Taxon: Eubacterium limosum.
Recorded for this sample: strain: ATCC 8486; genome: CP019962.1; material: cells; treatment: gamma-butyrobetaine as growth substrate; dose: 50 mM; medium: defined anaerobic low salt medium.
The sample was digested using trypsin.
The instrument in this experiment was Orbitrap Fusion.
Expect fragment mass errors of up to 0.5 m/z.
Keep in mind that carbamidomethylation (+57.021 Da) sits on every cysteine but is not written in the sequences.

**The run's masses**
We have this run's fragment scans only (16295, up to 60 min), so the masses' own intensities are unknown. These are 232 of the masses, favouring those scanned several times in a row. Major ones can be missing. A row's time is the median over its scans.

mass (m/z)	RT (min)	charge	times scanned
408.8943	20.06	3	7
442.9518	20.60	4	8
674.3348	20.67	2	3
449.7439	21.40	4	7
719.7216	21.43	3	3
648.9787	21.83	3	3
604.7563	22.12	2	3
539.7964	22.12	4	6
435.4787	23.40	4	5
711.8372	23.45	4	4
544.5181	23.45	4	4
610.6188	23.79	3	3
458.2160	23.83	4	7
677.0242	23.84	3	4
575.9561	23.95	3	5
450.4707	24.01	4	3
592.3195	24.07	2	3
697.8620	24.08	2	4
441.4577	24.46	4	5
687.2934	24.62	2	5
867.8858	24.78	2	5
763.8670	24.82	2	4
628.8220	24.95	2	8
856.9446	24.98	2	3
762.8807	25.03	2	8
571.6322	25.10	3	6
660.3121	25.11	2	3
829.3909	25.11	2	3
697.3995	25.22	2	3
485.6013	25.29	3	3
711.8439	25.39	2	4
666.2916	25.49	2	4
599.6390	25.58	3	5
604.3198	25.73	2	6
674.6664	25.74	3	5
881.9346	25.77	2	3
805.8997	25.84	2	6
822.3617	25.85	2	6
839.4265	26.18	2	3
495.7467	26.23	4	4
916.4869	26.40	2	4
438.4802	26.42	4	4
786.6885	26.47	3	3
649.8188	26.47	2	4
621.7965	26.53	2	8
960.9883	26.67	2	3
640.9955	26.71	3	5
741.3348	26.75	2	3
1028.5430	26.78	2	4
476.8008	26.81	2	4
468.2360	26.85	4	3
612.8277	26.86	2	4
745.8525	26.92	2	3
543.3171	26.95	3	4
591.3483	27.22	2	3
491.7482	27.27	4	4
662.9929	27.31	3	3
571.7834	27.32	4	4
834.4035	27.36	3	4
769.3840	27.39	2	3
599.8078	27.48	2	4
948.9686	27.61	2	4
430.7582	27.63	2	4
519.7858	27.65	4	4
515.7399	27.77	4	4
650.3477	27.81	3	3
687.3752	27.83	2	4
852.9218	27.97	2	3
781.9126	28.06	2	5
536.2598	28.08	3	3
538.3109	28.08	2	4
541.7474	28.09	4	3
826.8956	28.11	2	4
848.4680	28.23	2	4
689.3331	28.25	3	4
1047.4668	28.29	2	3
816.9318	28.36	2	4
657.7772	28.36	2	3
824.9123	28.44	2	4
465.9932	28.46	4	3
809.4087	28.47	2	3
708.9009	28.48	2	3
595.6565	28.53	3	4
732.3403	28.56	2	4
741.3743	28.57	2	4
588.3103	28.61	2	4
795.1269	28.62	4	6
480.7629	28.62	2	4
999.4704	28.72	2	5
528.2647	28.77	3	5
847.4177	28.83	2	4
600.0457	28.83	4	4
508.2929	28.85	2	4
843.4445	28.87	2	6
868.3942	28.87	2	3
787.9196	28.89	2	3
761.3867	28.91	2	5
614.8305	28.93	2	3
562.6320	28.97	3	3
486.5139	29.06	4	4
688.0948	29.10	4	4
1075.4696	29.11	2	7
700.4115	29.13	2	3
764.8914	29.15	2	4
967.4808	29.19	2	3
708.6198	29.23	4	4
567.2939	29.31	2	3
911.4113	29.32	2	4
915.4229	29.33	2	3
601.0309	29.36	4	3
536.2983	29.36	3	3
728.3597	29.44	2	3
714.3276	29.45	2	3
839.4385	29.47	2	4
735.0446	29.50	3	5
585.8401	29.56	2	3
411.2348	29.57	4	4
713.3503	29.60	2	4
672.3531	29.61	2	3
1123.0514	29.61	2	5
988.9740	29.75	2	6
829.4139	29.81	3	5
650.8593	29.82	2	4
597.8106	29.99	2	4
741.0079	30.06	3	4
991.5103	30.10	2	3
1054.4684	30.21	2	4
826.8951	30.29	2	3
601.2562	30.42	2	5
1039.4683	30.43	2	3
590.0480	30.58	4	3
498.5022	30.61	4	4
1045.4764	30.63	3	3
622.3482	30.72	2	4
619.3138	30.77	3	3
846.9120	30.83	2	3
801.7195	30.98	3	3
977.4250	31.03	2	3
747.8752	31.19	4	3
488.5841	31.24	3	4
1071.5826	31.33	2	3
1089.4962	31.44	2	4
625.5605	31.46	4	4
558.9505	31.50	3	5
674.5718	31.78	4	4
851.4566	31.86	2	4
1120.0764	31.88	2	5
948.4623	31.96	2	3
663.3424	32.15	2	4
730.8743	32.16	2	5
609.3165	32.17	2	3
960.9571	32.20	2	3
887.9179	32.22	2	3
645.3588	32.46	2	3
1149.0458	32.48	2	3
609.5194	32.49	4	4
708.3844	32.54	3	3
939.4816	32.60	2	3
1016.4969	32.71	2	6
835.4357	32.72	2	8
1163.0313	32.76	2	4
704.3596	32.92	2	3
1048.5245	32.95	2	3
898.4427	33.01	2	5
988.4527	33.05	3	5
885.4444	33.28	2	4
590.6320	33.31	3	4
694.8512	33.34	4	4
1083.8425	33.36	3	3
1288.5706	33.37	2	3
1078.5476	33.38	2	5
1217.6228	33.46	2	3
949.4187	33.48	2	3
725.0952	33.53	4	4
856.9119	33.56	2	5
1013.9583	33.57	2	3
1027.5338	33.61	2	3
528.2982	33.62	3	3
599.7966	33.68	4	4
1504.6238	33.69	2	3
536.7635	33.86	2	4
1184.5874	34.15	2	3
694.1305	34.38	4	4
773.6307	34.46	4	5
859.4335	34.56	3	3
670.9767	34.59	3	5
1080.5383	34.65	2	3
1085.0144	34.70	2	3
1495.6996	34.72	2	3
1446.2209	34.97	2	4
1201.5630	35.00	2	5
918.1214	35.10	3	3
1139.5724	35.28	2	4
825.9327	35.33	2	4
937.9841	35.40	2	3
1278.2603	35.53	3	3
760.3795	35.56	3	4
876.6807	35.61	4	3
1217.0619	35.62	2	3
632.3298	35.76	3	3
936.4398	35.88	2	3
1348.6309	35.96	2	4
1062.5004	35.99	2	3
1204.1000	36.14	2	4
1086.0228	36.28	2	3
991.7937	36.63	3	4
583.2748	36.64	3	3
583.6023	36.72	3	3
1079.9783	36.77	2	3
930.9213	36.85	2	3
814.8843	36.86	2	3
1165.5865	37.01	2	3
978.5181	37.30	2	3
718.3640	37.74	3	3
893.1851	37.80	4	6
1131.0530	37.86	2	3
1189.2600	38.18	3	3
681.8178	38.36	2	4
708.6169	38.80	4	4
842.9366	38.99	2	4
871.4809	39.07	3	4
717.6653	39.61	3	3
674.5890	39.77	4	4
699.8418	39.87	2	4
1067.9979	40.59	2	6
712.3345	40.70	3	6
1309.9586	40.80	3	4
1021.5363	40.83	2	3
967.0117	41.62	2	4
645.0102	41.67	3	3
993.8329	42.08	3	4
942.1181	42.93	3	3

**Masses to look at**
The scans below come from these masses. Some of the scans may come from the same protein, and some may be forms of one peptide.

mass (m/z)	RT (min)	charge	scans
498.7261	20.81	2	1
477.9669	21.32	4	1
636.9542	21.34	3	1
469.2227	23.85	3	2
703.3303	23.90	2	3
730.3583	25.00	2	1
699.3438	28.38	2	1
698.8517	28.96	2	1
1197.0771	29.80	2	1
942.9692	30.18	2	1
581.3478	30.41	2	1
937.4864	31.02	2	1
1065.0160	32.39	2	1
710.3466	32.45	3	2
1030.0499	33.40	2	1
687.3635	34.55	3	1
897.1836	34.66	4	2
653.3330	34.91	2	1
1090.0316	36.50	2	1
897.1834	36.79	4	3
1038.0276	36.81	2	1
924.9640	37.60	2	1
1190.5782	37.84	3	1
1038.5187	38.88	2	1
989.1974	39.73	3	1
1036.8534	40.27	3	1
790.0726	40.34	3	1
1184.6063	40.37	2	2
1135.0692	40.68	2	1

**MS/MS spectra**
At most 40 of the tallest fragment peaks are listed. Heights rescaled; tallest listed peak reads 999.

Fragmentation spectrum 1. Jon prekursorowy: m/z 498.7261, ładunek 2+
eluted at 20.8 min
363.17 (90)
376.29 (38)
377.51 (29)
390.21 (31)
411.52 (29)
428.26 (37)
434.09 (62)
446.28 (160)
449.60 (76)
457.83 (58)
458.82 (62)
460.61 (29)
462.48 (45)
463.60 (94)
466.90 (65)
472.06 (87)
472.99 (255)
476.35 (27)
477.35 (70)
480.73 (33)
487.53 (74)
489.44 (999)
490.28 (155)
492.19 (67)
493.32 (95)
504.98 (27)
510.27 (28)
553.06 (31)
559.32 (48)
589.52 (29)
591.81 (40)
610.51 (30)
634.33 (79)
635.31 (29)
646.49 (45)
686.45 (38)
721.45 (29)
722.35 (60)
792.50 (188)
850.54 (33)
Proposed sequence: GM[Oxidation]ASPENFK
Assignment confidence: 99%
Alternative assignments: none close
Source protein: Electron transfer flavoprotein subunit alpha (B2M23_01170, A0A0U3GD27)
Annotated peaks:
b4	363.17
y3-18	390.21
precursor-18^2	489.44
y5	634.33
y5 13C	635.31
y6	721.45
y7	792.50
b8	850.54

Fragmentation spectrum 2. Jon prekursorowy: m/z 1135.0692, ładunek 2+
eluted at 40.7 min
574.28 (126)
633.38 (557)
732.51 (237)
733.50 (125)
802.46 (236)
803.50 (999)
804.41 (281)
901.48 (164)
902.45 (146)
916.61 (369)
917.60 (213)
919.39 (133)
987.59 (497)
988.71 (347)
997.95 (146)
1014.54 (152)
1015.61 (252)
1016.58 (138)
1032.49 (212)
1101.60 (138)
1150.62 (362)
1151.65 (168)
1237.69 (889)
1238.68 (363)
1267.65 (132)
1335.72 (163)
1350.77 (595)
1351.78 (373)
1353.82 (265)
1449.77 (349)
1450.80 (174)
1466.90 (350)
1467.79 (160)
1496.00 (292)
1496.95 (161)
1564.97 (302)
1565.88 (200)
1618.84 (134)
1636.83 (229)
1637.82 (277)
Proposed sequence: EYGGQGLDVLSYAIAVEELSR
Assignment confidence: 99%
Alternative assignments: none close
Source protein: Acyl-CoA dehydrogenase (B2M23_14790, A0AAC9QVY0)
Annotated peaks:
b6-18	574.28
y5	633.38
y6	732.51
y6 13C	733.50
b8-18	802.46
y7	803.50
y7 13C	804.41
b9-18	901.48
y8	916.61
y8 13C	917.60
b9	919.39
y9	987.59
y9 13C	988.71
b10-18	1014.54
b10-17	1015.61
b10-17 13C	1016.58
b10	1032.49
b11-18	1101.60
y10	1150.62
y10 13C	1151.65
y11	1237.69
y11 13C	1238.68
b13-18	1335.72
y12	1350.77
y12 13C	1351.78
b13	1353.82
y13	1449.77
y13 13C	1450.80
b14	1466.90
b14 13C	1467.79
y14	1564.97
y14 13C	1565.88
b16-18	1618.84
b16	1636.83
b16 13C	1637.82

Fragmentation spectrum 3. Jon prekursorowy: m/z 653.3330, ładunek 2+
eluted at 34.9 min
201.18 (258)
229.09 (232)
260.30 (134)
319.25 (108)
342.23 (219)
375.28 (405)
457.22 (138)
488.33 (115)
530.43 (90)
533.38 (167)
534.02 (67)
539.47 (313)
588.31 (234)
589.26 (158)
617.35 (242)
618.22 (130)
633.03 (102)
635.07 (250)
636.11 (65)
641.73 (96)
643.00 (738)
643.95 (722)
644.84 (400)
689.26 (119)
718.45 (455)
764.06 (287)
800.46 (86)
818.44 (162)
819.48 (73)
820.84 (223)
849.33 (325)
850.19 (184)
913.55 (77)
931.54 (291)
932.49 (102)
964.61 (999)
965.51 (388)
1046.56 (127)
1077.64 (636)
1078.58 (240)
Proposed sequence: DLLDMTEIDLK
Assignment confidence: 99%
Alternative assignments: none close
Source protein: Adenylosuccinate lyase (purB, A0AAC9QVI5)
Annotated peaks:
a2	201.18
b2	229.09
y2	260.30
b3	342.23
y3	375.28
b4	457.22
y4	488.33
y9-18^2	530.43
y9^2	539.47
b5	588.31
y5	617.35
y5 13C	618.22
b6	689.26
y6	718.45
b7-18	800.46
b7	818.44
b7 13C	819.48
y7	849.33
y7 13C	850.19
b8-18	913.55
b8	931.54
b8 13C	932.49
y8	964.61
y8 13C	965.51
b9	1046.56
y9	1077.64
y9 13C	1078.58

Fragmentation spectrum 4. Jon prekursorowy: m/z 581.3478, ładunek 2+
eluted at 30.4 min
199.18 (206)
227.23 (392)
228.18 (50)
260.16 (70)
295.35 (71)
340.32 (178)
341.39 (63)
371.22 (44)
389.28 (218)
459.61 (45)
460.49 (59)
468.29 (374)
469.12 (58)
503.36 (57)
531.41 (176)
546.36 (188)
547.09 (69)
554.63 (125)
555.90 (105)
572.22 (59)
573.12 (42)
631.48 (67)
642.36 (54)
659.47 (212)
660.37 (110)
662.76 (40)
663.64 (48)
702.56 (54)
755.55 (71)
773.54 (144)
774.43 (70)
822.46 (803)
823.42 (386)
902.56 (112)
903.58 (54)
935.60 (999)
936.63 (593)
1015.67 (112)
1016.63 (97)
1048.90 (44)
Proposed sequence: LLIYQAAELK
Assignment confidence: 99%
Alternative assignments: none close
Source protein: Acyl-CoA dehydrogenase (B2M23_14790, A0AAC9QVY0)
Annotated peaks:
a2	199.18
b2	227.23
y2	260.16
b3	340.32
y3-18	371.22
y3	389.28
y4	460.49
y8^2	468.29
b4	503.36
y5	531.41
b5	631.48
y6-17	642.36
y6	659.47
y6 13C	660.37
b6	702.56
b7-18	755.55
b7	773.54
b7 13C	774.43
y7	822.46
y7 13C	823.42
b8	902.56
b8 13C	903.58
y8	935.60
y8 13C	936.63
b9	1015.67

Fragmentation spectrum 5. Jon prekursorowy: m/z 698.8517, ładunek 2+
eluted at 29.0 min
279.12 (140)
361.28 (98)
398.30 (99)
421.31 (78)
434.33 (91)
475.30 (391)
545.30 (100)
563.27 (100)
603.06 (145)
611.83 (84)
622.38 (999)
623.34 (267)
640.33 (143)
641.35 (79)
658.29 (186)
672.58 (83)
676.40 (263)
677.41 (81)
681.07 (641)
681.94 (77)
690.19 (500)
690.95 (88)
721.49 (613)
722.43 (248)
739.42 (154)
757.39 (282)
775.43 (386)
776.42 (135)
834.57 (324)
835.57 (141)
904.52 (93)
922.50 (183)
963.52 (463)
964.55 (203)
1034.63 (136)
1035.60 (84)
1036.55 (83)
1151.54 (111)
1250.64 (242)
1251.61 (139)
Proposed sequence: SSSTAELVFNDVK
Assignment confidence: 99%
Alternative assignments: none close
Source protein: Acyl-CoA dehydrogenase (B2M23_14790, A0AAC9QVY0)
Annotated peaks:
y3	361.28
b5	434.33
y4	475.30
b6-18	545.30
b6	563.27
y11-18^2	603.06
y11^2	611.83
y5	622.38
y5 13C	623.34
b7-18	658.29
b7	676.40
b7 13C	677.41
precursor-18^2	690.19
y6	721.49
y6 13C	722.43
b8-18	757.39
b8	775.43
b8 13C	776.42
y7	834.57
y7 13C	835.57
b9-18	904.52
b9	922.50
y8	963.52
y8 13C	964.55
y9	1034.63
y9 13C	1035.60
b10	1036.55
b11	1151.54
b12	1250.64
b12 13C	1251.61

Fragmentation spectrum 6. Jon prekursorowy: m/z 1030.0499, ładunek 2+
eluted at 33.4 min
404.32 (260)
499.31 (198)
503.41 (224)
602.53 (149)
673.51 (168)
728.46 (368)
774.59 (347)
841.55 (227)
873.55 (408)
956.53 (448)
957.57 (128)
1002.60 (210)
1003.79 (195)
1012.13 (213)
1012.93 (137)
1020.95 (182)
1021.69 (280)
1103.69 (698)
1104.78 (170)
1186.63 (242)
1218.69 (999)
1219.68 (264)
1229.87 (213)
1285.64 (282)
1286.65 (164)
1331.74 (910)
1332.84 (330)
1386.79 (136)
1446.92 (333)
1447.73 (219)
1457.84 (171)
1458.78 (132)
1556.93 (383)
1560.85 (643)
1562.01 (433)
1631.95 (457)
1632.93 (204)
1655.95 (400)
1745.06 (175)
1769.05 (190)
Proposed sequence: GKELANDLDTEVTAVVLGSK
Assignment confidence: 99%
Alternative assignments: none close
Source protein: Electron transfer flavoprotein subunit alpha (B2M23_01170, A0A0U3GD27)
Annotated peaks:
y4	404.32
b5	499.31
y5	503.41
y6	602.53
y7	673.51
b7	728.46
y8	774.59
b8	841.55
y9	873.55
b9	956.53
b9 13C	957.57
y10	1002.60
precursor-18^2	1020.95
y11	1103.69
y11 13C	1104.78
b11	1186.63
y12	1218.69
y12 13C	1219.68
b12	1285.64
b12 13C	1286.65
y13	1331.74
y13 13C	1332.84
b13	1386.79
y14	1446.92
y14 13C	1447.73
b14	1457.84
b14 13C	1458.78
b15	1556.93
y15	1560.85
y15 13C	1562.01
y16	1631.95
y16 13C	1632.93
b16	1655.95
y17	1745.06
b17	1769.05

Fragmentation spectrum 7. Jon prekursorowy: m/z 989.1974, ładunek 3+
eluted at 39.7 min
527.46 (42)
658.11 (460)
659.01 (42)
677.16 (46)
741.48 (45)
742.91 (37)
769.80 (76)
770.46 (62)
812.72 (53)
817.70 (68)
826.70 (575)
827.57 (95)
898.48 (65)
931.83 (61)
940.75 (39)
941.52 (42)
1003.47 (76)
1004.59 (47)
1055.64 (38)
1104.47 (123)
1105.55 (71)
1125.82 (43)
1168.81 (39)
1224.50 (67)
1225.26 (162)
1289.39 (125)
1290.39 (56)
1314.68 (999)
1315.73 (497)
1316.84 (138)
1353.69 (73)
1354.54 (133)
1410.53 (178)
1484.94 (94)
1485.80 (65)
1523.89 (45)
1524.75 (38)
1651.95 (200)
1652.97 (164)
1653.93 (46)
Proposed sequence: KLWVALAEAEQELGLPITDEQIEELK
Assignment confidence: 90%
Alternative assignments: none close
Source protein: Adenylosuccinate lyase (purB, A0AAC9QVI5)
Annotated peaks:
b4	527.46
y11^2	658.11
y13^2	742.91
b14^2	769.80
b15^2	826.70
y8	1003.47
y8 13C	1004.59
y9	1104.47
y9 13C	1105.55
b23^2	1289.39
y11	1314.68
y11 13C	1315.73
y24-17^2	1354.54
b25^2 or y25-18^2	1410.53
y13	1484.94
y13 13C	1485.80
b15	1651.95
b15 13C	1652.97

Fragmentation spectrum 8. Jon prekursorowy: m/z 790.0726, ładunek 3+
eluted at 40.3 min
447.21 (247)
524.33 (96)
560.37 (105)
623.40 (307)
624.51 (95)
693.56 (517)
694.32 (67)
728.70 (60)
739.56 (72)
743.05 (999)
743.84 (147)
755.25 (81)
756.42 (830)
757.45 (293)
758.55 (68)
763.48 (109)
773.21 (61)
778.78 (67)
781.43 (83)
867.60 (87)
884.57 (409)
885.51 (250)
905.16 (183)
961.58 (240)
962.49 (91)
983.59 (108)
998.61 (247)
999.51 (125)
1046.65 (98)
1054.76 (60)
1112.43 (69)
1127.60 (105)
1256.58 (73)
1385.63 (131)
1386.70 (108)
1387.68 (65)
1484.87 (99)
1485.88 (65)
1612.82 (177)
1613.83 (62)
Proposed sequence: APQQVVDFIEEEVQPVLDANK
Assignment confidence: 99%
Alternative assignments: none close
Source protein: Adenylosuccinate lyase (purB, A0AAC9QVI5)
Annotated peaks:
y4	447.21
b5	524.33
y5	560.37
b6	623.40
b6 13C	624.51
b12^2	693.56
y7-17	739.56
b13^2	743.05
y7	756.42
y7 13C	757.45
y8-17 or b8-18	867.60
y8	884.57
b16^2	905.16
b17^2	961.58
y9	983.59
b9	998.61
b9 13C	999.51
b19^2	1054.76
b10	1127.60
b11	1256.58
b12	1385.63
b12 13C	1386.70
b13	1484.87
b13 13C	1485.88
b14	1612.82

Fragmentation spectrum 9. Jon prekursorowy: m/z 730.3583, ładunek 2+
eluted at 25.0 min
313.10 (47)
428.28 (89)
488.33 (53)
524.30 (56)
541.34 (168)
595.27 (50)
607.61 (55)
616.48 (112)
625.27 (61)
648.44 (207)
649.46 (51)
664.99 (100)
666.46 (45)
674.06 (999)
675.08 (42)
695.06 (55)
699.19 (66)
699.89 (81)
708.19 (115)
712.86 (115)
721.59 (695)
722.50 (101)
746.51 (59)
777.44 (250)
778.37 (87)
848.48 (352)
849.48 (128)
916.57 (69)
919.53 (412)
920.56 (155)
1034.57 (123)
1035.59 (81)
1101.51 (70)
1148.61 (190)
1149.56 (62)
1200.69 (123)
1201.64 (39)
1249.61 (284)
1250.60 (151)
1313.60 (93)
Proposed sequence: LPTNDAAECEVIK
Assignment confidence: 99%
Alternative assignments: none close
Source protein: Electron transfer flavoprotein subunit alpha (B2M23_01170, A0A0U3GD27)
Annotated peaks:
y4	488.33
b5-17	524.30
b5	541.34
b6-17	595.27
y11-18^2	616.48
y11^2	625.27
y5	648.44
y5 13C	649.46
y12-18^2	664.99
b7-17	666.46
y12^2	674.06
precursor-18^2	721.59
y6	777.44
y6 13C	778.37
y7	848.48
y7 13C	849.48
y8	919.53
y8 13C	920.56
y9	1034.57
y9 13C	1035.59
b10	1101.51
y10	1148.61
y10 13C	1149.56
b11	1200.69
b11 13C	1201.64
y11	1249.61
y11 13C	1250.60
b12	1313.60

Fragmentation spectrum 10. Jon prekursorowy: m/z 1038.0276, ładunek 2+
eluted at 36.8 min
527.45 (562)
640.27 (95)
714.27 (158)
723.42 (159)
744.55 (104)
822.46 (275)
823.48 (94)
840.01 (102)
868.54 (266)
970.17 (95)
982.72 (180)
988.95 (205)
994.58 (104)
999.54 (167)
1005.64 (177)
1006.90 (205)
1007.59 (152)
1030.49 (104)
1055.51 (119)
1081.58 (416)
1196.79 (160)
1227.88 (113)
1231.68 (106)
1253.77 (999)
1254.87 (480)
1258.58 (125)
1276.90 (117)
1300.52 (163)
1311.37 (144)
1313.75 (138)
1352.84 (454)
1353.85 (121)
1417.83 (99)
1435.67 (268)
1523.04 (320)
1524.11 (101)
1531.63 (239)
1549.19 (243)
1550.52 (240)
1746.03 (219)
Proposed sequence: NCDYGIVGDVNEVLPVLAK
Assignment confidence: 99%
Alternative assignments: none close
Source protein: Acyl-CoA dehydrogenase (B2M23_14790, A0AAC9QVY0)
Annotated peaks:
y5	527.45
b6	723.42
b7	822.46
b7 13C	823.48
y8	868.54
y9	982.72
b9	994.58
y10	1081.58
y11	1196.79
y12	1253.77
y12 13C	1254.87
y13	1352.84
y13 13C	1353.85
b13	1435.67
y15	1523.04
y15 13C	1524.11

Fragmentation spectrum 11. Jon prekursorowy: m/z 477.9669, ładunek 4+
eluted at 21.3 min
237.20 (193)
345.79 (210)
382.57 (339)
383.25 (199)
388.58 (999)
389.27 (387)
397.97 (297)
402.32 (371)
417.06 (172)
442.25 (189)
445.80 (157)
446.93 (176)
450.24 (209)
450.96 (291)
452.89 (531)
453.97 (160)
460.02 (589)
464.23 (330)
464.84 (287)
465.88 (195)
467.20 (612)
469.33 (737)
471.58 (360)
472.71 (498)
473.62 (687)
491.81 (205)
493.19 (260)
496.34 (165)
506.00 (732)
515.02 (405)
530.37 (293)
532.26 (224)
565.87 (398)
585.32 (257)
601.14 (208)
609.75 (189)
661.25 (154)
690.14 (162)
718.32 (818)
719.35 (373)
Proposed sequence: HDVMAHVHTYGEQCPK
Assignment confidence: 90%
Alternative assignments: none close
Source protein: Adenylosuccinate lyase (purB, A0AAC9QVI5)
Annotated peaks:
b11^3	417.06
y11^3	452.89
b12^3	460.02
b8^2	464.23
precursor-18^4	473.62
y8^2	491.81
b9^2	515.02
y4	532.26
y10^2	609.75
y5	661.25
y6	718.32
y6 13C	719.35

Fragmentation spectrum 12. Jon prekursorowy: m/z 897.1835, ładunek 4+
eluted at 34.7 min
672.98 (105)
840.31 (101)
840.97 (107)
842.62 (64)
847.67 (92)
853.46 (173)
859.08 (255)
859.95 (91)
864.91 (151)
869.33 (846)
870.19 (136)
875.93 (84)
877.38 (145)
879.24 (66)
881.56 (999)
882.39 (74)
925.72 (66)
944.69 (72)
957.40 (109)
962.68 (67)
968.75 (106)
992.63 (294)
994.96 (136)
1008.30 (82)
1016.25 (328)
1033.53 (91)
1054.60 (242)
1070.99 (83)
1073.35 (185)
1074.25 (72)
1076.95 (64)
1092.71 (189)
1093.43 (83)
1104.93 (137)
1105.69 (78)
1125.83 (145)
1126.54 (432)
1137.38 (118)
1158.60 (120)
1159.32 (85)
Proposed sequence: LPTNDAAECEVIKEEVAGLSDHMNVEVM[Oxidation]EIVK
Assignment confidence: 50%
Alternative assignments: LPTNDAAECEVIKEEVAGLSDHM[Oxidation]NVEVMEIVK, probability 35%
The site of the modification is ambiguous.
Source protein: Electron transfer flavoprotein subunit alpha (B2M23_01170, A0A0U3GD27)
Annotated peaks, assuming the first:
y11^2 or y18^3	672.98
y15^2	859.08
y24^3	925.72
y25^3	968.75
y27^3	1016.25
y20^2	1137.38

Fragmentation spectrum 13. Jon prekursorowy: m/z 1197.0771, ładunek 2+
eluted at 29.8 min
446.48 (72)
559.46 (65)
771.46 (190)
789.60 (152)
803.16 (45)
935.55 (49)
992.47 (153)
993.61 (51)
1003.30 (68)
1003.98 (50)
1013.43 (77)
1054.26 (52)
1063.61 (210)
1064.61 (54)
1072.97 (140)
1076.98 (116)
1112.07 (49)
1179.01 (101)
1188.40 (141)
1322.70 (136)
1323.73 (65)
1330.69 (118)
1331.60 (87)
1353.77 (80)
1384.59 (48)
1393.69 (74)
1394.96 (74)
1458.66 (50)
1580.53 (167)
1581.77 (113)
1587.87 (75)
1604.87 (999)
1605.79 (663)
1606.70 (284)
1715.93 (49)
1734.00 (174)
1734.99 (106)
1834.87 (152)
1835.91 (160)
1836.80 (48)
Proposed sequence: IGAFGLTEPNAGSDAGGTETTAIDK
Assignment confidence: 99%
Alternative assignments: none close
Source protein: Acyl-CoA dehydrogenase (B2M23_14790, A0AAC9QVY0)
Annotated peaks:
b6	559.46
b8-18	771.46
b8	789.60
y17^2	803.16
y9	935.55
y10	992.47
y10 13C	993.61
y21^2	1003.30
y11	1063.61
y11 13C	1064.61
y22^2	1076.98
y23^2	1112.07
precursor-18^2	1188.40
y14	1322.70
y14 13C	1323.73
b14	1330.69
b14 13C	1331.60
b15-17	1384.59
y15	1393.69
b16	1458.66
y17-17	1587.87
y17	1604.87
y17 13C	1605.79
y18-18	1715.93
y18	1734.00
y18 13C	1734.99
y19	1834.87
y19 13C	1835.91

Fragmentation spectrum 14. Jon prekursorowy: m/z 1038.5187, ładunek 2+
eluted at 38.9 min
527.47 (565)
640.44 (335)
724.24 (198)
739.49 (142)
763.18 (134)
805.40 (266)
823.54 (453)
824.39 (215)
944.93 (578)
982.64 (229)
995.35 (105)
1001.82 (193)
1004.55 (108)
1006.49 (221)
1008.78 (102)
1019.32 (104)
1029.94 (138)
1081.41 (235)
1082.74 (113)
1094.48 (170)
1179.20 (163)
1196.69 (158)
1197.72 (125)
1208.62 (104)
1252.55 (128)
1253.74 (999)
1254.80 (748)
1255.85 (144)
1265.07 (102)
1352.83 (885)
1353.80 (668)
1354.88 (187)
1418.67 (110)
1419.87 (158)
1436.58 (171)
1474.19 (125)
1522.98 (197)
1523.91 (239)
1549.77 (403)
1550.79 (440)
Compared with scan 10, this peptide measures about 0.98 Da heavier. The peaks in common include scan 10's y5, y9, y11, y12, y13 and y15.
Proposed sequence: N[Deamidated]CDYGIVGDVNEVLPVLAK
Assignment confidence: 90%
Alternative assignments: none close
Source protein: Acyl-CoA dehydrogenase (B2M23_14790, A0AAC9QVY0)
Annotated peaks:
y5	527.47
y6	640.44
b6	724.24
y7	739.49
b7-18	805.40
b7	823.54
b7 13C	824.39
y9	982.64
b9	995.35
b10	1094.48
y11	1196.69
y11 13C	1197.72
b11	1208.62
y12	1253.74
y12 13C	1254.80
y13	1352.83
y13 13C	1353.80
b13-18	1418.67
b13	1436.58
y15	1522.98
b14	1549.77
b14 13C	1550.79

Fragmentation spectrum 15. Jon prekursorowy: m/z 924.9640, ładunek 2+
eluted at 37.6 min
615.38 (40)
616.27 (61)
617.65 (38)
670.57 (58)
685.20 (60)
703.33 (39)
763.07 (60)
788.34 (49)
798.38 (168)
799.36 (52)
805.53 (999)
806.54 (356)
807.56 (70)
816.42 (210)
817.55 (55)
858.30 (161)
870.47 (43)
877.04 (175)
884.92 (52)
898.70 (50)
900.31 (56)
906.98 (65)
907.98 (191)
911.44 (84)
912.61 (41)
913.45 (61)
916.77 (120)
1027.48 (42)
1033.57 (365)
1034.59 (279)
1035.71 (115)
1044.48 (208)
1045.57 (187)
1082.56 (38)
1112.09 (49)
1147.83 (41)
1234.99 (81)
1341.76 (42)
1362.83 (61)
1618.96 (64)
Proposed sequence: EEDIESILDPSLYIGR
Assignment confidence: 90%
Alternative assignments: none close
Source protein: Adenylosuccinate lyase (purB, A0AAC9QVI5)
Annotated peaks:
b5	616.27
b6-18	685.20
b6	703.33
b7-18	798.38
y7	805.53
y7 13C	806.54
b7	816.42
b7 13C	817.55
b8-18	911.44
b8-18 13C	912.61
precursor-17^2	916.77
b9-17	1027.48
y9	1033.57
y9 13C	1034.59
b9	1044.48
b12	1341.76
y12	1362.83

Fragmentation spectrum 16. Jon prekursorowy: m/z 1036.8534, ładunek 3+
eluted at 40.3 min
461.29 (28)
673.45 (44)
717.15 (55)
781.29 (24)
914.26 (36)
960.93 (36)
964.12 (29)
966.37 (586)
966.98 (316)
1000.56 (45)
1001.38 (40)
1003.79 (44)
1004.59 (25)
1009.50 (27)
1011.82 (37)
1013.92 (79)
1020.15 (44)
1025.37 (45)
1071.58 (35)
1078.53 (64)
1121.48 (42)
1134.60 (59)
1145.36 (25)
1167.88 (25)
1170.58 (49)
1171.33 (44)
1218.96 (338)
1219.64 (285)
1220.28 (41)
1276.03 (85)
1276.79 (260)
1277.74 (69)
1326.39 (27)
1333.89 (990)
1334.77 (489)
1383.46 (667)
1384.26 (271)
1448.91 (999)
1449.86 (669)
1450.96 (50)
Proposed sequence: VIMVDDPALEVYTTEPYVHAFTEIIN[Deamidated]K
Assignment confidence: 70%
Alternative assignments: none close
Source protein: Electron transfer flavoprotein subunit alpha (B2M23_01170, A0A0U3GD27), if the peptide is right
Annotated peaks:
b6	673.45
y12^2	717.15
y13^2	781.29
y16^2	964.12
y25^3	966.37
b18-18^2	1009.50
y19^2	1134.60
y21^2	1218.96
y22^2	1276.03
y23^2	1333.89
y24^2	1383.46
y25^2	1448.91

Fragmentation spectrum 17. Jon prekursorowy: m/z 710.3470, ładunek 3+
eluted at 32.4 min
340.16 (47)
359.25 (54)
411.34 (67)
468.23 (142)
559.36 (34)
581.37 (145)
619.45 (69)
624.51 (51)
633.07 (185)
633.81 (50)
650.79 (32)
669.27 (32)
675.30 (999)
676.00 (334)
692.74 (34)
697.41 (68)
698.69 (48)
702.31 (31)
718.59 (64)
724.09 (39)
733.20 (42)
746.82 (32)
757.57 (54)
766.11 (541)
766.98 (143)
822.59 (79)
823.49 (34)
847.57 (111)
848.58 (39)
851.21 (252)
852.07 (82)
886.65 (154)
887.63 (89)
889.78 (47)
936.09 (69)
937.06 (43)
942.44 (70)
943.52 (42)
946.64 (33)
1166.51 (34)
Proposed sequence: EEVAGLSDHMNVEVMEIVK
Assignment confidence: 99%
Alternative assignments: none close
Source protein: Electron transfer flavoprotein subunit alpha (B2M23_01170, A0A0U3GD27)
Annotated peaks:
b3-18	340.16
y3	359.25
b4-18	411.34
b5-18	468.23
b6-18	581.37
y5	619.45
b12-18^2	633.07
b13-18^2	697.41
y6	718.59
y13^2	766.11
y14^2	822.59
y7	847.57
y7 13C	848.58
y15^2	851.21
y16^2	886.65
y17^2	936.09
b17^2	942.44
y8	946.64

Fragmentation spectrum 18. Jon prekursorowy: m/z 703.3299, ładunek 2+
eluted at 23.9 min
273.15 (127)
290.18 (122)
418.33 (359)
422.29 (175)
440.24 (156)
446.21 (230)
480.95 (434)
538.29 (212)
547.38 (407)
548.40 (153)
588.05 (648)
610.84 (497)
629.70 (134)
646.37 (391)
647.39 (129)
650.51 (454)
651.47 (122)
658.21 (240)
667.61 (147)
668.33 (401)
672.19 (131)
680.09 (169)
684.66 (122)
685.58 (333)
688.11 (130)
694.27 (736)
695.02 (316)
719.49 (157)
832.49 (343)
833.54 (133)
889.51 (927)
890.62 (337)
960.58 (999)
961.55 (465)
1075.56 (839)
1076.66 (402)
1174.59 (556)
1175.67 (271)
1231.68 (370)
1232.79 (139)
Proposed sequence: ACVDAGWVEKDR
Assignment confidence: 99%
Alternative assignments: none close
Source protein: Electron transfer flavoprotein subunit alpha (B2M23_01170, A0A0U3GD27)
Annotated peaks:
y2-17	273.15
y2	290.18
y3	418.33
b4	446.21
y8^2	480.95
y9^2	538.29
y4	547.38
y4 13C	548.40
y10^2	588.05
y5	646.37
y5 13C	647.39
precursor-18^2	694.27
y6	832.49
y6 13C	833.54
y7	889.51
y7 13C	890.62
y8	960.58
y8 13C	961.55
y9	1075.56
y9 13C	1076.66
y10	1174.59
y10 13C	1175.67
b11	1231.68
b11 13C	1232.79

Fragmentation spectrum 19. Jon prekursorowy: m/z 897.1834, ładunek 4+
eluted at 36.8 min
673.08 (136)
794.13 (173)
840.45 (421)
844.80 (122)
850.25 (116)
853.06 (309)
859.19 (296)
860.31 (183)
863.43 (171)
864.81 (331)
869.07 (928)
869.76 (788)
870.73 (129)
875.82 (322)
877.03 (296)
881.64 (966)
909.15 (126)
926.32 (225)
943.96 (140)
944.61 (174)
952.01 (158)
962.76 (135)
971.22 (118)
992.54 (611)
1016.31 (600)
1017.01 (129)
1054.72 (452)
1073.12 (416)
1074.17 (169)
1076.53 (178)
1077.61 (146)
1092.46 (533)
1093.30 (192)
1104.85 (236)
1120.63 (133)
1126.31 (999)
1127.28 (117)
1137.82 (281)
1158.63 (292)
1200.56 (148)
Proposed sequence: LPTNDAAECEVIKEEVAGLSDHMNVEVM[Oxidation]EIVK
Assignment confidence: 85%
Alternative assignments: none close
Source protein: Electron transfer flavoprotein subunit alpha (B2M23_01170, A0A0U3GD27)
Annotated peaks:
y11^2 or y18^3	673.08
y15^2	859.19
y7	863.43
y17^2	943.96
y26^3	992.54
y19^2	1073.12
y9	1076.53
y9 13C	1077.61
y29^3	1092.46
y30^3	1126.31
b11	1200.56

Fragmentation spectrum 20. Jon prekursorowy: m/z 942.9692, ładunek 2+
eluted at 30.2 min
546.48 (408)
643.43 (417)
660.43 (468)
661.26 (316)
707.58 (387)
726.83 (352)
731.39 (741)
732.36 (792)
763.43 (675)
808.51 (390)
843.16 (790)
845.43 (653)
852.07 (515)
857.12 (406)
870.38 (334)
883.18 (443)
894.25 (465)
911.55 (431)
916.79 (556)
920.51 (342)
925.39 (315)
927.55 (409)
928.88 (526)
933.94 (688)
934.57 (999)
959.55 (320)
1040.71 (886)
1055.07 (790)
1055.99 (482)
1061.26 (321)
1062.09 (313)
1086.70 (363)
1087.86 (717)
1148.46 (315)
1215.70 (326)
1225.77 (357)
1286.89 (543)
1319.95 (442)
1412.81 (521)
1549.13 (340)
Proposed sequence: unidentified

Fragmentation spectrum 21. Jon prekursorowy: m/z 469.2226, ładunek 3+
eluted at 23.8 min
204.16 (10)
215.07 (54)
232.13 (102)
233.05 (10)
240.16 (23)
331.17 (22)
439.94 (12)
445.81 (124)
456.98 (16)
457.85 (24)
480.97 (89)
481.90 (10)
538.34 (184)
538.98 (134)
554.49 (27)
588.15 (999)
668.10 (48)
Same neutral mass as scan 18, at another charge and at about the same time. Recurring here: scan 18's y8^2, y9^2 and y10^2.
Proposed sequence: ACVDAGWVEKDR
Assignment confidence: 90%
Alternative assignments: none close
Source protein: Electron transfer flavoprotein subunit alpha (B2M23_01170, A0A0U3GD27)
Annotated peaks:
b2	232.13
b3	331.17
y8^2	480.97
y9^2	538.34
y10^2	588.15
y11^2	668.10

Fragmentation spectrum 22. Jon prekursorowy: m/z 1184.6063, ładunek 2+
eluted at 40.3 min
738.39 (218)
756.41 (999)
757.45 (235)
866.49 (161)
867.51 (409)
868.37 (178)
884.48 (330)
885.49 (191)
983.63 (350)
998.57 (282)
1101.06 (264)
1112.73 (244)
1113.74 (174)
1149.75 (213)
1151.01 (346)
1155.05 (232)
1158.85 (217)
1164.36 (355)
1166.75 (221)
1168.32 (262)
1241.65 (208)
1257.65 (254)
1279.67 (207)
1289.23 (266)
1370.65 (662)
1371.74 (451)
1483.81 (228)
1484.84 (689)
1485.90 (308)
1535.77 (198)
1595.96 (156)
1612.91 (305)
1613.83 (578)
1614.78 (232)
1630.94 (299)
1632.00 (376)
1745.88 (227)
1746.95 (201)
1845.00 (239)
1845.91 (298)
Same neutral mass as scan 8, at another charge and at about the same time. The peaks in common include that scan's b9, b13, b14, y7, y8 and y9.
Proposed sequence: APQQVVDFIEEEVQPVLDANK
Assignment confidence: 99%
Alternative assignments: none close
Source protein: Adenylosuccinate lyase (purB, A0AAC9QVI5)
Annotated peaks:
b7	738.39
y7	756.41
y7 13C	757.45
y8-18	866.49
b8-18	867.51
b8-18 13C	868.37
y8	884.48
b8	885.49
y9	983.63
b9	998.57
y10	1112.73
y10 13C	1113.74
y11	1241.65
y12	1370.65
y12 13C	1371.74
y13	1483.81
b13	1484.84
b13 13C	1485.90
b14	1612.91
y14-17	1613.83
y14-17 13C	1614.78
y14	1630.94
y14 13C	1632.00
y15	1745.88
y15 13C	1746.95
y16	1845.00
y16 13C	1845.91

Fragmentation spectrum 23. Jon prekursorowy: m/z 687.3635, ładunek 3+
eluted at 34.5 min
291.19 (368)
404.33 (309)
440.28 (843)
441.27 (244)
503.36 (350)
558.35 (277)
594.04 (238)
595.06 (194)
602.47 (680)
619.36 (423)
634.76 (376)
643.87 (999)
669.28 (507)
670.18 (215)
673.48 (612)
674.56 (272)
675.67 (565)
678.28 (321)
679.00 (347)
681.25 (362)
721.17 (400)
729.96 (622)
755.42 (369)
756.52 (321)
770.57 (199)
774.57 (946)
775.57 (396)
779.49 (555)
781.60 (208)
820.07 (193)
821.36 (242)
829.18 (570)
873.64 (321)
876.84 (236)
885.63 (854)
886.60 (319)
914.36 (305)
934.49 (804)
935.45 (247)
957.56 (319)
Relative to scan 6, the neutral mass is about 0.98 Da heavier. Shared peaks include scan 6's y4, y5, y6, y7, y8 and y9.
Proposed sequence: GKELAN[Deamidated]DLDTEVTAVVLGSK
Assignment confidence: 85%
Alternative assignments: none close
Source protein: Electron transfer flavoprotein subunit alpha (B2M23_01170, A0A0U3GD27)
Annotated peaks:
y3	291.19
y4	404.33
y5	503.36
y6	602.47
b12^2	643.87
y7	673.48
y7 13C	674.56
b14^2	729.96
b15-18^2	770.57
y8	774.57
y8 13C	775.57
b15^2	779.49
y15^2	781.60
b16-18^2	820.07
b16^2	829.18
y9	873.64
b17-18^2 or b17-17^2	876.84
b17^2	885.63
b18^2	914.36
b9 or b19^2	957.56

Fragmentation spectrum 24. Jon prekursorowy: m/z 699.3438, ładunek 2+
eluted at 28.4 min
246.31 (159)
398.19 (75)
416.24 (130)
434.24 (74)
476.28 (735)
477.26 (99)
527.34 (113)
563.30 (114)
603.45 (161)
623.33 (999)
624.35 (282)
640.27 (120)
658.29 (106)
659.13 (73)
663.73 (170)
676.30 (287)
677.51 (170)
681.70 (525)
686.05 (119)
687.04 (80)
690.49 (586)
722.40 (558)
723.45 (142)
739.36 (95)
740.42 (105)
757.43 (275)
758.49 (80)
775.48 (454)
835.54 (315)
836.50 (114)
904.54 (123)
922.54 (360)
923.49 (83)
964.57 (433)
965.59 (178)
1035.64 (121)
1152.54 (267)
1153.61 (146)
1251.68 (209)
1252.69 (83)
Against scan 5, this peptide measures about 0.98 Da heavier. The peaks in common include that scan's b5, b6, b7, b8 and b9.
Proposed sequence: SSSTAELVFN[Deamidated]DVK
Assignment confidence: 95%
Alternative assignments: none close
Source protein: Acyl-CoA dehydrogenase (B2M23_14790, A0AAC9QVY0)
Annotated peaks:
y2	246.31
b5-18	416.24
b5	434.24
y4	476.28
y4 13C	477.26
b6	563.30
y11-18^2	603.45
y5	623.33
y5 13C	624.35
b7-18	658.29
b7	676.30
precursor-18^2	690.49
y6	722.40
y6 13C	723.45
b8-18	757.43
b8-18 13C	758.49
b8	775.48
y7	835.54
y7 13C	836.50
b9-18	904.54
b9	922.54
b9 13C	923.49
y8	964.57
y8 13C	965.59
y9	1035.64
b11	1152.54
b11 13C	1153.61
b12	1251.68
b12 13C	1252.69

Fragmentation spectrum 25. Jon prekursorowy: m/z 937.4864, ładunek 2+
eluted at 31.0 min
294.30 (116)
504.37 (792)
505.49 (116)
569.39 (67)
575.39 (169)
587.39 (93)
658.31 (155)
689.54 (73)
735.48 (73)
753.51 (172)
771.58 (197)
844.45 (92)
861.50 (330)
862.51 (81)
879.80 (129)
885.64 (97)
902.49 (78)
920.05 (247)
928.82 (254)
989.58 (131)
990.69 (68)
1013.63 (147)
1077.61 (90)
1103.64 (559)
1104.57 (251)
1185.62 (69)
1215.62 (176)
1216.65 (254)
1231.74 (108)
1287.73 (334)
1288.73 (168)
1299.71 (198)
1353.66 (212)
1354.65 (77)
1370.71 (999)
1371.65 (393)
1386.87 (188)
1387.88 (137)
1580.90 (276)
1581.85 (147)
Proposed sequence: DASTIVAINQN[Deamidated]GNAPIFK
Assignment confidence: 90%
Alternative assignments: none close
Source protein: Acyl-CoA dehydrogenase (B2M23_14790, A0AAC9QVY0)
Annotated peaks:
y2	294.30
y4	504.37
y4 13C	505.49
b6-18	569.39
y5	575.39
b6	587.39
b7	658.31
y6	689.54
b8-18	753.51
b8	771.58
y8-17 or y16^2	844.45
y8	861.50
y8 13C	862.51
b9	885.64
precursor-18^2	928.82
y9	989.58
y9 13C	990.69
b10	1013.63
y10	1103.64
y10 13C	1104.57
b12	1185.62
y11	1216.65
y12	1287.73
y12 13C	1288.73
b13	1299.71
b14-17	1353.66
b14-17 13C	1354.65
b14	1370.71
b14 13C	1371.65
y13	1386.87
y13 13C	1387.88
b16	1580.90
b16 13C	1581.85

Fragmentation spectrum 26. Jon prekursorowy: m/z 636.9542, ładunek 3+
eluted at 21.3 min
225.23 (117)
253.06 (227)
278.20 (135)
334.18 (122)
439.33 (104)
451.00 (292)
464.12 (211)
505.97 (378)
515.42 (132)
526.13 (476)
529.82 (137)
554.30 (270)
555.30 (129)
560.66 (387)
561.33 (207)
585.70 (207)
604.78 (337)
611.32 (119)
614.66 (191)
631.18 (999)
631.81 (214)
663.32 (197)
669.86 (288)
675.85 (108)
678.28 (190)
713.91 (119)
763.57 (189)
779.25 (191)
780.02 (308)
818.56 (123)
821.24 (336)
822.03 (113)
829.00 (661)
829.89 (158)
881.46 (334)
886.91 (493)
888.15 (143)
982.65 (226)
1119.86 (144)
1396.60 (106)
Proposed sequence: HDVMAHVHTYGEQCPK
Assignment confidence: 90%
Alternative assignments: none close
Source protein: Adenylosuccinate lyase (purB, A0AAC9QVI5)
Annotated peaks:
a2	225.23
b2	253.06
b3-18	334.18
b8^2	464.12
b9-18^2	505.97
b5	554.30
b5 13C	555.30
y9^2	560.66
precursor-18^3	631.18
a6	663.32
y11^2	678.28
y12^2	713.91
y13^2	779.25
y14^2	829.00
y7	881.46
y8	982.65

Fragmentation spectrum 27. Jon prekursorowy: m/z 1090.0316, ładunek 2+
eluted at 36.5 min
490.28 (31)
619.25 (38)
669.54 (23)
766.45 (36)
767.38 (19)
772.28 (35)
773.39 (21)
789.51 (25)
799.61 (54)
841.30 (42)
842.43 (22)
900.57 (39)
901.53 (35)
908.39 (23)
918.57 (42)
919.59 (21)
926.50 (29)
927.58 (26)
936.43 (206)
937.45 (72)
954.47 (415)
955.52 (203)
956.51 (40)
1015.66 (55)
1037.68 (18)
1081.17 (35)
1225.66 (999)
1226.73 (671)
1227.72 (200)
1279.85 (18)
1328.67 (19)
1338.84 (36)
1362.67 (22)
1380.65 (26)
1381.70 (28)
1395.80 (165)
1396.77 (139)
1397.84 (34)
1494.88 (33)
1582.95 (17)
Proposed sequence: DGYDFSVGIPIDTPIVDAER
Assignment confidence: 90%
Alternative assignments: none close
Source protein: Acyl-CoA dehydrogenase (B2M23_14790, A0AAC9QVY0)
Annotated peaks:
y4	490.28
b7-18	766.45
y7	799.61
b8	841.30
b8 13C	842.43
y8	900.57
a9	926.50
b9-18	936.43
b9	954.47
b9 13C	955.52
y9	1015.66
precursor-18^2	1081.17
y11	1225.66
y11 13C	1226.73
y12	1338.84
b13-18	1362.67
b13	1380.65
y13	1395.80
y13 13C	1396.77
y14	1494.88

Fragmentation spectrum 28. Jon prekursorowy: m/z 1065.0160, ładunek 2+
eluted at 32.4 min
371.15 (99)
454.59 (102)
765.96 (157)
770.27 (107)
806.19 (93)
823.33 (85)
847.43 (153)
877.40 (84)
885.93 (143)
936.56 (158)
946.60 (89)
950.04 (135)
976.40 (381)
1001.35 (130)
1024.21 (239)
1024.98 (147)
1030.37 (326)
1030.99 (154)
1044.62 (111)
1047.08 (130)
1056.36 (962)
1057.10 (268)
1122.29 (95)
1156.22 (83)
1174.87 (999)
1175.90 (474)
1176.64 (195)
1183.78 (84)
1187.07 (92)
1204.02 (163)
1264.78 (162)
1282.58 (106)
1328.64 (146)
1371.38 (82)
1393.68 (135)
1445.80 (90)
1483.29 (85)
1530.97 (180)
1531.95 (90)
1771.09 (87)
The same neutral mass as scan 17, in a different charge state and at about the same time. Recurring here: that scan's y7, y8 and y13^2.
Proposed sequence: EEVAGLSDHMNVEVMEIVK
Assignment confidence: 90%
Alternative assignments: none close
Source protein: Electron transfer flavoprotein subunit alpha (B2M23_01170, A0A0U3GD27)
Annotated peaks:
y13^2	765.96
y7	847.43
b16^2	885.93
y8	946.60
precursor-18^2	1056.36
b12	1282.58
y11	1328.64
b13-18	1393.68

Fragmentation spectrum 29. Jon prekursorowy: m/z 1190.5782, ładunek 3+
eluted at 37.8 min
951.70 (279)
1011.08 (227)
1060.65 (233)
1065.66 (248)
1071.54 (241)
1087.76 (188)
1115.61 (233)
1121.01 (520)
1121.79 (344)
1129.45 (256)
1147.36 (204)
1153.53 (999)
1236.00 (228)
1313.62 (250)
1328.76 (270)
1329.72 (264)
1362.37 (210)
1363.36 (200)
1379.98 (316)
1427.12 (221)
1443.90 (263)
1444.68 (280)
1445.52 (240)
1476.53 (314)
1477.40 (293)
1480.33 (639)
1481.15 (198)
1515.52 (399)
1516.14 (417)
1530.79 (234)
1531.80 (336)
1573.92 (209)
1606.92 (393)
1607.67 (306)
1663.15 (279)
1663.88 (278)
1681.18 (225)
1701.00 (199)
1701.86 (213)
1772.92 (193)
Proposed sequence: LPTNDAAECEVIKEEVAGLSDHMNVEVMEIVK
Assignment confidence: 90%
Alternative assignments: none close
Source protein: Electron transfer flavoprotein subunit alpha (B2M23_01170, A0A0U3GD27)
Annotated peaks:
b26^3	951.70
y9	1060.65
b29^3	1071.54
y20^2	1129.45
b12	1313.62
y11	1328.76
y11 13C	1329.72
b25^2	1362.37
y24^2	1379.98
b26^2	1427.12
y12	1443.90
y25^2	1444.68
b27^2	1476.53
y27^2	1515.52
y13	1530.79
b30^2	1663.15
y15	1701.00
y15 13C	1701.86

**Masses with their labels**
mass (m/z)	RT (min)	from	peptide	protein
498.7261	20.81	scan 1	GM[Oxidation]ASPENFK	Electron transfer flavoprotein subunit alpha (A0A0U3GD27)
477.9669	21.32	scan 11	HDVMAHVHTYGEQCPK	purB
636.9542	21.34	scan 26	HDVMAHVHTYGEQCPK	purB
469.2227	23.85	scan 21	ACVDAGWVEKDR	Electron transfer flavoprotein subunit alpha (A0A0U3GD27)
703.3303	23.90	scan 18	ACVDAGWVEKDR	Electron transfer flavoprotein subunit alpha (A0A0U3GD27)
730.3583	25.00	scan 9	LPTNDAAECEVIK	Electron transfer flavoprotein subunit alpha (A0A0U3GD27)
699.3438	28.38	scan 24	SSSTAELVFN[Deamidated]DVK	Acyl-CoA dehydrogenase (A0AAC9QVY0)
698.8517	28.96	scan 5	SSSTAELVFNDVK	Acyl-CoA dehydrogenase (A0AAC9QVY0)
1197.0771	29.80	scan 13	IGAFGLTEPNAGSDAGGTETTAIDK	Acyl-CoA dehydrogenase (A0AAC9QVY0)
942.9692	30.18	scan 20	no label	-
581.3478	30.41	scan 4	LLIYQAAELK	Acyl-CoA dehydrogenase (A0AAC9QVY0)
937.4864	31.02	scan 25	DASTIVAINQN[Deamidated]GNAPIFK	Acyl-CoA dehydrogenase (A0AAC9QVY0)
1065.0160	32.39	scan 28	EEVAGLSDHMNVEVMEIVK	Electron transfer flavoprotein subunit alpha (A0A0U3GD27)
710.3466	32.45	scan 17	EEVAGLSDHMNVEVMEIVK	Electron transfer flavoprotein subunit alpha (A0A0U3GD27)
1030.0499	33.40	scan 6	GKELANDLDTEVTAVVLGSK	Electron transfer flavoprotein subunit alpha (A0A0U3GD27)
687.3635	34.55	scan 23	GKELAN[Deamidated]DLDTEVTAVVLGSK	Electron transfer flavoprotein subunit alpha (A0A0U3GD27)
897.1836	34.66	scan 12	LPTNDAAECEVIKEEVAGLSDHMNVEVM[Oxidation]EIVK (site uncertain)	Electron transfer flavoprotein subunit alpha (A0A0U3GD27)
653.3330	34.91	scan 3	DLLDMTEIDLK	purB
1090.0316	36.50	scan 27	DGYDFSVGIPIDTPIVDAER	Acyl-CoA dehydrogenase (A0AAC9QVY0)
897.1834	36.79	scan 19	LPTNDAAECEVIKEEVAGLSDHMNVEVM[Oxidation]EIVK	Electron transfer flavoprotein subunit alpha (A0A0U3GD27)
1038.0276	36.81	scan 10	NCDYGIVGDVNEVLPVLAK	Acyl-CoA dehydrogenase (A0AAC9QVY0)
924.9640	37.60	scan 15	EEDIESILDPSLYIGR	purB
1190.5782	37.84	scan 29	LPTNDAAECEVIKEEVAGLSDHMNVEVMEIVK	Electron transfer flavoprotein subunit alpha (A0A0U3GD27)
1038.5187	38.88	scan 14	N[Deamidated]CDYGIVGDVNEVLPVLAK	Acyl-CoA dehydrogenase (A0AAC9QVY0)
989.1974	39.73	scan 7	KLWVALAEAEQELGLPITDEQIEELK	purB
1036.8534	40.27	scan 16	VIMVDDPALEVYTTEPYVHAFTEIIN[Deamidated]K (uncertain)	Electron transfer flavoprotein subunit alpha (A0A0U3GD27), if the peptide is right
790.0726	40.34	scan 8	APQQVVDFIEEEVQPVLDANK	purB
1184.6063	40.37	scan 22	APQQVVDFIEEEVQPVLDANK	purB
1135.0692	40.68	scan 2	EYGGQGLDVLSYAIAVEELSR	Acyl-CoA dehydrogenase (A0AAC9QVY0)

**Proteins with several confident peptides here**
- Scans 1, 6, 9, 12, 17, 18, 19, 21, 23, 28 and 29: 6 peptides of Electron transfer flavoprotein subunit alpha (B2M23_01170, A0A0U3GD27). These scans cover residues 31-50, 172-203, 223-231 and 249-260 of its 336 residues. Scan 16 may belong here too.
- Scans 2, 4, 5, 10, 13, 14, 24, 25 and 27: 7 peptides of Acyl-CoA dehydrogenase (B2M23_14790, A0AAC9QVY0). These scans cover residues 58-78, 120-144, 206-218, 297-306, 426-445 and 521-557 of its 640 residues.
- Scans 3, 7, 8, 11, 15, 22 and 26: 5 peptides of Adenylosuccinate lyase (purB, A0AAC9QVI5). These scans cover residues 33-58, 78-93 and 429-476 of its 477 residues.